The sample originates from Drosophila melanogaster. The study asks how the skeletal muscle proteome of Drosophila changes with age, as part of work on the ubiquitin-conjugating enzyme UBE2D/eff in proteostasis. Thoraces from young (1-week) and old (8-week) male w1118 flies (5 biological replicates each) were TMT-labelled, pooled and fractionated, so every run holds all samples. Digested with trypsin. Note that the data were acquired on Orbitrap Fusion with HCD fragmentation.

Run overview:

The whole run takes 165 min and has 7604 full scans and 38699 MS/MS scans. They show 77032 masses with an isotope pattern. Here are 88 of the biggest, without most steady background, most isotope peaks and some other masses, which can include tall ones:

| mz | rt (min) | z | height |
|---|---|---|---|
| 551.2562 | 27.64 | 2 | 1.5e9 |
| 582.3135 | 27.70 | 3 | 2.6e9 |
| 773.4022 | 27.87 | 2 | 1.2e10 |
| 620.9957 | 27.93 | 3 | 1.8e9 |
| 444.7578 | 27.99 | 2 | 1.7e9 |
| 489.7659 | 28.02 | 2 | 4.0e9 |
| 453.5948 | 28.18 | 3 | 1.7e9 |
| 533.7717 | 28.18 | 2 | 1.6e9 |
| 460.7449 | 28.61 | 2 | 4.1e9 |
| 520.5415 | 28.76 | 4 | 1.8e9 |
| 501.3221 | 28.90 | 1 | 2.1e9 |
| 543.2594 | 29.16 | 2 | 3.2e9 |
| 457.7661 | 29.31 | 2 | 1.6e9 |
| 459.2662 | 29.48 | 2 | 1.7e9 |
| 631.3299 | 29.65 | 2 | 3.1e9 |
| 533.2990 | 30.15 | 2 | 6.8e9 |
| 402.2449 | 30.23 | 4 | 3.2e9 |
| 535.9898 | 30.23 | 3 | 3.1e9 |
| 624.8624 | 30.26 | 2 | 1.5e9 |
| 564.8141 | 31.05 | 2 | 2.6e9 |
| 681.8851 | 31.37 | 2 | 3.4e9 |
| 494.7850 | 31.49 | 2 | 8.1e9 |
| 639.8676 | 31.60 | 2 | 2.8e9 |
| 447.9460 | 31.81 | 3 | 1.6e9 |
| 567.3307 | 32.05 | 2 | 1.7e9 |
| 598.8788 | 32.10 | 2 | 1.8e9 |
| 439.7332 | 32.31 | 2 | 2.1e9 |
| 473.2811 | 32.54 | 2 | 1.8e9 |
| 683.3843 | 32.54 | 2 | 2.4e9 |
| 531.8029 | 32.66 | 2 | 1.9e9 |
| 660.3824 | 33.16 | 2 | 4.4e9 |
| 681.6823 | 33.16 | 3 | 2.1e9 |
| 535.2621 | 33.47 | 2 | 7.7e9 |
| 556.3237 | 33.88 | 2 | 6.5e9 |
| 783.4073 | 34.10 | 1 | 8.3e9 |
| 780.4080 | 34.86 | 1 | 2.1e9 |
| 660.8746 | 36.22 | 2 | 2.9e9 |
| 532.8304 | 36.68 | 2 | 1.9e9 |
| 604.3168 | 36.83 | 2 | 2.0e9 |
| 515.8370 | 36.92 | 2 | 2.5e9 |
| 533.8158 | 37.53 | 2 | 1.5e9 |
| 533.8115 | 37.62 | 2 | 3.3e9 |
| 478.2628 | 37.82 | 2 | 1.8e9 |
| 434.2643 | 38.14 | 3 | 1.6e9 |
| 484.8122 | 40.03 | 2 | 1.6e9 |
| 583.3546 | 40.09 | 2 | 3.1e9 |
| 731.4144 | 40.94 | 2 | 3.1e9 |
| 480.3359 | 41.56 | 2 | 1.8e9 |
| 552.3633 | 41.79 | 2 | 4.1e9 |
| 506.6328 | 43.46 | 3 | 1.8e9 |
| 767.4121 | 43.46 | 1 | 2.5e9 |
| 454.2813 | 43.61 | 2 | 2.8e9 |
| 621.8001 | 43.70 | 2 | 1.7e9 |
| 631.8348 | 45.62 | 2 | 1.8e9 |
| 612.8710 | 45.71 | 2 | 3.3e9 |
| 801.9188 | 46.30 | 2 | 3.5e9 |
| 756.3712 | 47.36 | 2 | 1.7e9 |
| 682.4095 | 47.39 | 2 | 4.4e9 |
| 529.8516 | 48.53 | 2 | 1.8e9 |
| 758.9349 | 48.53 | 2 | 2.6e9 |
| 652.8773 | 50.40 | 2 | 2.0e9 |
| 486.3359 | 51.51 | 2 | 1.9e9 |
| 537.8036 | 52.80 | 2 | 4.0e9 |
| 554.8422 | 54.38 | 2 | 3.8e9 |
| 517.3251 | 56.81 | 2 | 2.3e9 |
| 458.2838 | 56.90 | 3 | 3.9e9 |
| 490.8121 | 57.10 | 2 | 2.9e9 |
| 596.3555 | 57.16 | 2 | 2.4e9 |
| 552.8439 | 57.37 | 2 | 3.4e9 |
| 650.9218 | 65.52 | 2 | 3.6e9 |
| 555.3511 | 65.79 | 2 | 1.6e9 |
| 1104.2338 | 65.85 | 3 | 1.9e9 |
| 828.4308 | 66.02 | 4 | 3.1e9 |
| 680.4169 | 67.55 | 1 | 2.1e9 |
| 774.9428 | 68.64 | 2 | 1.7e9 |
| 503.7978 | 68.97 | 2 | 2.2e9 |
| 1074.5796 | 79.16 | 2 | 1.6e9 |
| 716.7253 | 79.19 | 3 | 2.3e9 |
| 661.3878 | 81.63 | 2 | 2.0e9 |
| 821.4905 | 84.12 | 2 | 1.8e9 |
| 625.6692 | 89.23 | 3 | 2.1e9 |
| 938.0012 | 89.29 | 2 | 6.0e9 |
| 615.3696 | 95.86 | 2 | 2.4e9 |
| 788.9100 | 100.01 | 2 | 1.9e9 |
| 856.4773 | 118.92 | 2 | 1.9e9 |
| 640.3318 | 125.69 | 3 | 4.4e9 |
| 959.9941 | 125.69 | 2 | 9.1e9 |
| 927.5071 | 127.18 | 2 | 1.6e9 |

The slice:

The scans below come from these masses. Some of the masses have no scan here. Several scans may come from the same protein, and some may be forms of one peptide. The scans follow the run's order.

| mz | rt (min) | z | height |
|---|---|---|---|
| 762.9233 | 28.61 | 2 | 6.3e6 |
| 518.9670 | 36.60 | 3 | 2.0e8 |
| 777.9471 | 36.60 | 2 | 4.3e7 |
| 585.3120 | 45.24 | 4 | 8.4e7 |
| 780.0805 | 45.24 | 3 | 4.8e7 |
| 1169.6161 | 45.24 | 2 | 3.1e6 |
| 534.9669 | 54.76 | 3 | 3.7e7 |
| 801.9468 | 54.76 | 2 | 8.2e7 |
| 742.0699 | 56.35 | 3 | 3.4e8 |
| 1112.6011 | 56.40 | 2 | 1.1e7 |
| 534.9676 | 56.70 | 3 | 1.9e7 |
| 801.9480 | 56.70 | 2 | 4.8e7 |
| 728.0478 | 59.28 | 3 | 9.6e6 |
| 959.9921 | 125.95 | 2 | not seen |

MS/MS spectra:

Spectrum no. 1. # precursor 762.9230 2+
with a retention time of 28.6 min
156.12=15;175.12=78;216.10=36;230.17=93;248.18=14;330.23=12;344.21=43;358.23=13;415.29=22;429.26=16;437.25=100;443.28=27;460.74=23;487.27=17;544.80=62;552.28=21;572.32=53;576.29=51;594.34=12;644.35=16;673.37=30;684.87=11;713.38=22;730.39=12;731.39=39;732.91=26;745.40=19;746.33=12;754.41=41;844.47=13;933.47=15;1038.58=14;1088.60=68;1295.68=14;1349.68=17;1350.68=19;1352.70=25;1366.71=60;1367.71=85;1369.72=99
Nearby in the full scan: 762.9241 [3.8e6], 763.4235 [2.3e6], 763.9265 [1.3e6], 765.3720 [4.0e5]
Ranked matches:
- [+229.1629]-QEK[+229.1629]EDVYR, 99%
From: Myosin heavy chain, muscle (Mhc, P05661)
Peak assignments:
y1 175.12
intact tag 230.17
a1 330.23
b1 358.23
y3 437.25
b2 487.27
b5²⁺ 544.80
y4 552.28
b6²⁺ 594.34
parent-NH3²⁺ 754.41
y6 1038.58
b5 1088.60

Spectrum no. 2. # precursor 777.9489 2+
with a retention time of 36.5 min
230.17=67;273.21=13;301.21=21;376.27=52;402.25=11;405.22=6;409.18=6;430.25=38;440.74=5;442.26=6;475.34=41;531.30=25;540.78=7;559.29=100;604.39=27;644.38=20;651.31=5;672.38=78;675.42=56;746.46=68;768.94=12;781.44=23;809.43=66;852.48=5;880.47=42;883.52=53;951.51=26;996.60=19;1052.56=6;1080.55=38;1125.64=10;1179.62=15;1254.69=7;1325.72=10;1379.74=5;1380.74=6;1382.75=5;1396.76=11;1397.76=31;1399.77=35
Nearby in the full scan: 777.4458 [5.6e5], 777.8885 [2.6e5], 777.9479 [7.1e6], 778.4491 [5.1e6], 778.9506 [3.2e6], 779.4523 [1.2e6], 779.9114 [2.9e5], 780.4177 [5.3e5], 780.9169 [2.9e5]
Ranked matches:
- [+229.1629]-AEELHAAEVK[+229.1629], 99%
From: Myosin heavy chain, muscle (Mhc, P05661)
Peak assignments:
intact tag 230.17
a1 273.21
b1 301.21
y1 376.27
a2 402.25
b5²⁺ 405.22
internal HAAE 409.18
b2 430.25
b6²⁺ 440.74
y6²⁺ 442.26
y2 475.34
a3 531.30
b8²⁺ 540.78
b3 559.29
y3 604.39
a4 644.38
b4 672.38
y4 675.42
y5 746.46
parent-H2O²⁺ 768.94
a5 781.44
b5 809.43
a6 852.48
b6 880.47
y6 883.52
b7 951.51
y7 996.60
a8 1052.56
b8 1080.55
y8 1125.64
b9 1179.62
y9 1254.69

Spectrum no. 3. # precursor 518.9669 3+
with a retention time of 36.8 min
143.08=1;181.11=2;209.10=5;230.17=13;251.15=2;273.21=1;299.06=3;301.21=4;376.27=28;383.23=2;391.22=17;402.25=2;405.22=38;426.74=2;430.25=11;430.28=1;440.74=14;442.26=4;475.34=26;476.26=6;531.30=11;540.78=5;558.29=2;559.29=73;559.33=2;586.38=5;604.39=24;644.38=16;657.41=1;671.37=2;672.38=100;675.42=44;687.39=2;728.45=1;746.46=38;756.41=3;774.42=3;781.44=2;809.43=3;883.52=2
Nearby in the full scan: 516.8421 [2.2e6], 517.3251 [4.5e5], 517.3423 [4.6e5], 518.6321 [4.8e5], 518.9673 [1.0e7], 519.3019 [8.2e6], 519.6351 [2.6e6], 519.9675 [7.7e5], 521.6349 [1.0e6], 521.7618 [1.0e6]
The same neutral mass as scan 2, in a different charge state and at about the same time. Shared peaks include scan 2's b8²⁺, y1, y2, y3, y4, y5, y6 and y6²⁺.
Ranked matches:
- [+229.1629]-AEELHAAEVK[+229.1629], 99%
From: Myosin heavy chain, muscle (Mhc, P05661)
Peak assignments:
internal AA 143.08
internal HA-CO 181.11
internal HA 209.10
intact tag 230.17
internal LH 251.15
a1 273.21
b1 301.21
y1 376.27
a2 402.25
b5²⁺ 405.22
b2 430.25
b6²⁺ 440.74
y6²⁺ 442.26
y2 475.34
b7²⁺ 476.26
a3 531.30
b8²⁺ 540.78
b3 559.29
y3-H2O 586.38
y3 604.39
a4 644.38
y4-H2O 657.41
b4 672.38
y4 675.42
y5-H2O 728.45
y5 746.46
a5 781.44
b5 809.43
y6 883.52

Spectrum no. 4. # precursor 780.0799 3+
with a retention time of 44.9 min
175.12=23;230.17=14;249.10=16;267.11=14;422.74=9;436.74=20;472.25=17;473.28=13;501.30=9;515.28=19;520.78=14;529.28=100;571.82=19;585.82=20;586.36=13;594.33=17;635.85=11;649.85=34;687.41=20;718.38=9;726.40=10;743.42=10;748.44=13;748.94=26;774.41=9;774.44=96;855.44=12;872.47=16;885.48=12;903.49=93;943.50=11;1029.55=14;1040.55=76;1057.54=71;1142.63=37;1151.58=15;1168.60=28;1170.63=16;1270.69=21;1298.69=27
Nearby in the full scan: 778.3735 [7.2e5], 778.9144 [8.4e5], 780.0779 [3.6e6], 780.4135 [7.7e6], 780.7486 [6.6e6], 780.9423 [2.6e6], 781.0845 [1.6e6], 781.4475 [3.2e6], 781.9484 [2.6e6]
Ranked matches:
- [+229.1629]-RDLEEANIQHESTLANLR, 99%
From: Myosin heavy chain, muscle (Mhc, P05661)
Peak assignments:
y1 175.12
intact tag 230.17
internal HE-H2O 249.10
internal HE 267.11
b5²⁺ 436.74
b6²⁺ 472.25
y4 473.28
b2 501.30
y9²⁺ 520.78
b7²⁺ 529.28
b8²⁺ 585.82
y5 586.36
b9²⁺ 649.85
y6 687.41
b10²⁺ 718.38
b4-NH3 726.40
b4 743.42
parent-NH3³⁺ 774.41
y7 774.44
b5-NH3 855.44
b5 872.47
y8-H2O 885.48
y8 903.49
b6 943.50
a7 1029.55
y9 1040.55
b7 1057.54
a8 1142.63
y10-NH3 1151.58
y10 1168.60
b8 1170.63
a9 1270.69
b9 1298.69

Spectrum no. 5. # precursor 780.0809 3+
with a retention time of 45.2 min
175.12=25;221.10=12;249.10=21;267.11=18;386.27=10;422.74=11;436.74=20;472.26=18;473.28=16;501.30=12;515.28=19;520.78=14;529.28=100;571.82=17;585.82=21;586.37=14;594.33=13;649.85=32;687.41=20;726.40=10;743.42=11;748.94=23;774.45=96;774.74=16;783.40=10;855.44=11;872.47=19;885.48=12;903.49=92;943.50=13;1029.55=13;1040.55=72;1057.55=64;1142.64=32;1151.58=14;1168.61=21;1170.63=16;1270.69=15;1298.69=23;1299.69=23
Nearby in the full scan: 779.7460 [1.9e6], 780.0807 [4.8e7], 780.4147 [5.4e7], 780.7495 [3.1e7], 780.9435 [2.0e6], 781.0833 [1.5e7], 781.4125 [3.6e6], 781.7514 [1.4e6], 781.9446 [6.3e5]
The same precursor as scan 4 and at about the same time. Recurring here: that scan's y4, y5, y6, y7, y8, y9, y9²⁺ and y10.
Ranked matches:
- [+229.1629]-RDLEEANIQHESTLANLR, 99%
From: Myosin heavy chain, muscle (Mhc, P05661)
Peak assignments:
y1 175.12
internal HE-H2O 249.10
internal HE 267.11
b1 386.27
b5²⁺ 436.74
b6²⁺ 472.26
y4 473.28
b2 501.30
y9²⁺ 520.78
b7²⁺ 529.28
b8²⁺ 585.82
y5 586.37
b9²⁺ 649.85
y6 687.41
b4-NH3 726.40
b4 743.42
y7 774.45
b5-NH3 855.44
b5 872.47
y8-H2O 885.48
y8 903.49
b6 943.50
a7 1029.55
y9 1040.55
b7 1057.55
a8 1142.64
y10-NH3 1151.58
y10 1168.61
b8 1170.63
a9 1270.69
b9 1298.69
b9 iso1 1299.69

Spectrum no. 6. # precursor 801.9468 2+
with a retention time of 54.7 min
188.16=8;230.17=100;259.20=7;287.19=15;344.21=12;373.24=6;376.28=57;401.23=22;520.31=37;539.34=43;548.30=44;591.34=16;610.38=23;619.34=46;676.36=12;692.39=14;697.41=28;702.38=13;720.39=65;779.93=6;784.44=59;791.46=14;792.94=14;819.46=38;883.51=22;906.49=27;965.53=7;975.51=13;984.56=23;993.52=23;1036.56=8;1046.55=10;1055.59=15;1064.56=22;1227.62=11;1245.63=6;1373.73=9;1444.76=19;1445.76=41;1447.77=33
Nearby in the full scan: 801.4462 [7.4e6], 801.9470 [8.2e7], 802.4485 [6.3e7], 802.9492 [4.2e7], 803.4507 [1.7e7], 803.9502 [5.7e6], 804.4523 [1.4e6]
Ranked matches:
- [+229.1629]-GGGFATVSSAYK[+229.1629], 99%
From: Myosin heavy chain, muscle (Mhc, P05661)
Peak assignments:
intact tag 230.17
a1 259.20
b1 287.19
b2 344.21
a3 373.24
y1 376.28
b3 401.23
a4 520.31
y2 539.34
b4 548.30
a5 591.34
y3 610.38
b5 619.34
a6 692.39
y4 697.41
b6-H2O 702.38
b6 720.39
y5 784.44
a7 791.46
parent-H2O²⁺ 792.94
b7 819.46
y6 883.51
b8 906.49
a9 965.53
b9-H2O 975.51
y7 984.56
b9 993.52
a10 1036.56
b10-H2O 1046.55
y8 1055.59
b10 1064.56
b11 1227.62

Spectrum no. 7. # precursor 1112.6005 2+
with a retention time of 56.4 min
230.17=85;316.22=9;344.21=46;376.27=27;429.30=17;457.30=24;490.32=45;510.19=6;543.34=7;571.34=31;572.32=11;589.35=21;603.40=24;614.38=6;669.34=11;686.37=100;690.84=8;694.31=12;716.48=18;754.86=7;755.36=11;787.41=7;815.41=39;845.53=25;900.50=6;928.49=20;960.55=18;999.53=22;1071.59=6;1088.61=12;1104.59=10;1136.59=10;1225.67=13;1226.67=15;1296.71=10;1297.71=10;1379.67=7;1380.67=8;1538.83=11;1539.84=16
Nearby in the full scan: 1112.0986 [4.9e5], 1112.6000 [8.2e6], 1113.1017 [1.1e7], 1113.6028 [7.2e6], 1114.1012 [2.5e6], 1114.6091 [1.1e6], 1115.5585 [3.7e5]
Ranked matches:
- [+229.1629]-NLNDEIAHQDELINK[+229.1629], 99%
From: Myosin heavy chain, muscle (Mhc, P05661)
Peak assignments:
intact tag 230.17
a1 316.22
b1 344.21
y1 376.27
a2 429.30
b2 457.30
y2 490.32
internal HQDE 510.19
a3 543.34
b3 571.34
y3 603.40
b4-NH3 669.34
b4 686.37
y4 716.48
b11²⁺ 754.86
b11²⁺ iso1 755.36
a5 787.41
b5 815.41
y5 845.53
a6 900.50
b6 928.49
y6 960.55
b7 999.53
y7-NH3 1071.59
y7 1088.61
b8 1136.59
y8 1225.67
y8 iso1 1226.67
y9 1296.71
y9 iso1 1297.71
b10 1379.67
b10 iso1 1380.67
y11 1538.83
y11 iso1 1539.84

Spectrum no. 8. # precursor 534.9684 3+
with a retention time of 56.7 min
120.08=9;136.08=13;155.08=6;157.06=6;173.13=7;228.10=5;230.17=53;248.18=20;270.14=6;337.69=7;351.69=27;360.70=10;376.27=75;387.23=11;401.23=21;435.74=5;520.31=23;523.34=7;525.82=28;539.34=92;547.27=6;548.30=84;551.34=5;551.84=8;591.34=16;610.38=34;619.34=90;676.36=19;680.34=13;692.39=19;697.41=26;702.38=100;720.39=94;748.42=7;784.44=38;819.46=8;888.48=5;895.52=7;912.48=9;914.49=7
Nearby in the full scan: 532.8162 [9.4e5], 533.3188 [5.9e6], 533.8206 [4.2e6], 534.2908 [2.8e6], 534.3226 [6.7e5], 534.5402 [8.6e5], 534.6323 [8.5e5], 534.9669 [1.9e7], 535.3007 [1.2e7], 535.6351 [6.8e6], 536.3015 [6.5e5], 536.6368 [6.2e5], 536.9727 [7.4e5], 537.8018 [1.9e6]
The same neutral mass as scan 6, at another charge, but 2 min later. Shared peaks include that scan's b5, b6, b7, y1, y2, y3, y4 and y5.
Ranked matches:
- [+229.1629]-GGGFATVSSAYK[+229.1629], 99%
From: Myosin heavy chain, muscle (Mhc, P05661)
Peak assignments:
immonium F 120.08
immonium Y 136.08
intact tag 230.17
y1 376.27
b3 401.23
a4 520.31
y2 539.34
b4 548.30
a5 591.34
y3 610.38
b5 619.34
a6 692.39
y4 697.41
b6-H2O 702.38
b6 720.39
y5 784.44
b7 819.46
b8-H2O 888.48

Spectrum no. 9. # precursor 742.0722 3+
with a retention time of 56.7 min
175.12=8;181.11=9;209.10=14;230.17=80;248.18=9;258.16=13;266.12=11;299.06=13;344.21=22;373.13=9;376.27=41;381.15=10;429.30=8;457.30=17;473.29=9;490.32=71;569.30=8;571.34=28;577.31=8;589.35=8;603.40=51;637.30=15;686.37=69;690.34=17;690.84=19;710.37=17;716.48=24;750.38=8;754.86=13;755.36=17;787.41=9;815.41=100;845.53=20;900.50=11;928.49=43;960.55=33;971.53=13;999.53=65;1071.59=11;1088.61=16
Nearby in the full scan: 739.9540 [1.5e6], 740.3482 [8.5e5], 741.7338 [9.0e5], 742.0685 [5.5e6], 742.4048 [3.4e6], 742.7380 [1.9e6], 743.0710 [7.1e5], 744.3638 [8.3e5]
The same neutral mass as scan 7, in a different charge state and at about the same time. Recurring here: that scan's b11²⁺, y1, y2, y3, y4, y5, y6 and y7.
Ranked matches:
- [+229.1629]-NLNDEIAHQDELINK[+229.1629], 99%
From: Myosin heavy chain, muscle (Mhc, P05661)
Peak assignments:
internal AH-CO 181.11
internal AH 209.10
intact tag 230.17
internal HQ 266.12
b1 344.21
internal QDE 373.13
y1 376.27
internal HQD 381.15
a2 429.30
b2 457.30
y2-NH3 473.29
y2 490.32
b3 571.34
y3 603.40
b4 686.37
b10²⁺ 690.34
b10²⁺ iso1 690.84
y4 716.48
b11²⁺ 754.86
b11²⁺ iso1 755.36
a5 787.41
b5 815.41
y5 845.53
a6 900.50
b6 928.49
y6 960.55
a7 971.53
b7 999.53
y7-NH3 1071.59
y7 1088.61

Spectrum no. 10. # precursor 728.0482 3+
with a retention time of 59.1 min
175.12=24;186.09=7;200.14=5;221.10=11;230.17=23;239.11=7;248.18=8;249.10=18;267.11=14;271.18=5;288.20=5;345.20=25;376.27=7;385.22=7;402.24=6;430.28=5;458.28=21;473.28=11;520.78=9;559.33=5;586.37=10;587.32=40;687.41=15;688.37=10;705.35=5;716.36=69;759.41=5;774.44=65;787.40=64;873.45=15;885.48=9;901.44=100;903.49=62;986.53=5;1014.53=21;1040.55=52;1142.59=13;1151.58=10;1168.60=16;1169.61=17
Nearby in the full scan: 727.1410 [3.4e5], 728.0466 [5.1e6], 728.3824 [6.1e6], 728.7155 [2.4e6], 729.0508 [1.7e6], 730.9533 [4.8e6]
Against scan 4, this peptide measures about 156.10 Da lighter. Recurring here: that scan's y4, y5, y6, y7, y8, y9, y9²⁺ and y10. Shifted by that mass: that scan's b2 to 345.20 (b1 here), b4 to 587.32 (b3 here), b5 to 716.36 (b4 here), b6 to 787.40 (b5 here), b7 to 901.44 (b6 here).
Ranked matches:
- [+229.1629]-DLEEANIQHESTLANLR, 99%
From: Myosin heavy chain, muscle (Mhc, P05661)
Peak assignments:
y1 175.12
internal AN 186.09
intact tag 230.17
internal HE-CO 239.11
internal HE-H2O 249.10
internal HE 267.11
y2-NH3 271.18
y2 288.20
b1 345.20
y3-NH3 385.22
y3 402.24
a2 430.28
b2 458.28
y4 473.28
y9²⁺ 520.78
a3 559.33
y5 586.37
b3 587.32
y6 687.41
a4 688.37
b4 716.36
a5 759.41
y7 774.44
b5 787.40
a6 873.45
y8-H2O 885.48
b6 901.44
y8 903.49
a7 986.53
b7 1014.53
y9 1040.55
b8 1142.59
y10-NH3 1151.58
y10 1168.60
y10 iso1 1169.61

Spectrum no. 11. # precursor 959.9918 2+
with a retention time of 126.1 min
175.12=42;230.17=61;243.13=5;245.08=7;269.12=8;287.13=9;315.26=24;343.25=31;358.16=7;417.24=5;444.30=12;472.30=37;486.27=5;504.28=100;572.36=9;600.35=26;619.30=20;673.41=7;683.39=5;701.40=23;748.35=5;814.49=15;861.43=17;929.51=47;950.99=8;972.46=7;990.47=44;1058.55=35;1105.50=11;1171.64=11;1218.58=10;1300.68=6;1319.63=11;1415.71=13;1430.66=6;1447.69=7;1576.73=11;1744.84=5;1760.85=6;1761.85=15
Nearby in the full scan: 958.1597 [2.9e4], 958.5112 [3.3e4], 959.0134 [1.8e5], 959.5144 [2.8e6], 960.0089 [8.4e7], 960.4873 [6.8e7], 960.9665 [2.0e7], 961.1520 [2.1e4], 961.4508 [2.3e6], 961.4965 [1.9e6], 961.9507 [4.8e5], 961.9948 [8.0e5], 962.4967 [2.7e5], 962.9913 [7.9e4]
Ranked matches:
- [+229.1629]-LEQTLDELEDSLER, 99%
From: Myosin heavy chain, muscle (Mhc, P05661)
Peak assignments:
y1 175.12
intact tag 230.17
internal EL 243.13
internal DE 245.08
y2-NH3 287.13
a1 315.26
b1 343.25
internal LDE 358.16
y3 417.24
a2 444.30
b2 472.30
y4-H2O 486.27
y4 504.28
a3 572.36
b3 600.35
y5 619.30
a4 673.41
b4-H2O 683.39
b4 701.40
y6 748.35
b5 814.49
y7 861.43
b6 929.51
parent-H2O²⁺ 950.99
y8-H2O 972.46
y8 990.47
b7 1058.55
y9 1105.50
b8 1171.64
y10 1218.58
b9 1300.68
y11 1319.63
b10 1415.71
y12-NH3 1430.66
y12 1447.69
y13 1576.73

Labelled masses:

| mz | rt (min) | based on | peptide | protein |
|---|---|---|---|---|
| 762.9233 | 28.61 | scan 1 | [+229.1629]-QEK[+229.1629]EDVYR | Mhc |
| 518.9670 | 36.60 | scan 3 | [+229.1629]-AEELHAAEVK[+229.1629] | Mhc |
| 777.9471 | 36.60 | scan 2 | [+229.1629]-AEELHAAEVK[+229.1629] | Mhc |
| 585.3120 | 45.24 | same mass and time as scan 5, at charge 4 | [+229.1629]-RDLEEANIQHESTLANLR | Mhc |
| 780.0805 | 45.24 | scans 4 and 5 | [+229.1629]-RDLEEANIQHESTLANLR | Mhc |
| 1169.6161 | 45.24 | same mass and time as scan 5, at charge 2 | [+229.1629]-RDLEEANIQHESTLANLR | Mhc |
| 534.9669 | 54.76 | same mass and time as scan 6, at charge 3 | [+229.1629]-GGGFATVSSAYK[+229.1629] | Mhc |
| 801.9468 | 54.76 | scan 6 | [+229.1629]-GGGFATVSSAYK[+229.1629] | Mhc |
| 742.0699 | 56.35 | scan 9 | [+229.1629]-NLNDEIAHQDELINK[+229.1629] | Mhc |
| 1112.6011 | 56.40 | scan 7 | [+229.1629]-NLNDEIAHQDELINK[+229.1629] | Mhc |
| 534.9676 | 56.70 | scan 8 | [+229.1629]-GGGFATVSSAYK[+229.1629] | Mhc |
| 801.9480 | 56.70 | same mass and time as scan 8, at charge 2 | [+229.1629]-GGGFATVSSAYK[+229.1629] | Mhc |
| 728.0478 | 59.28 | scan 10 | [+229.1629]-DLEEANIQHESTLANLR | Mhc |
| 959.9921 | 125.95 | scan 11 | [+229.1629]-LEQTLDELEDSLER | Mhc |

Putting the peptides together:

- Scans 1, 2, 3, 4, 5, 6, 7, 8, 9, 10 and 11: 7 peptides of Myosin heavy chain, muscle (Mhc, P05661). These scans cover residues 343-350, 642-653, 858-867, 976-990, 1026-1039 and 1175-1192 of its 1962 residues.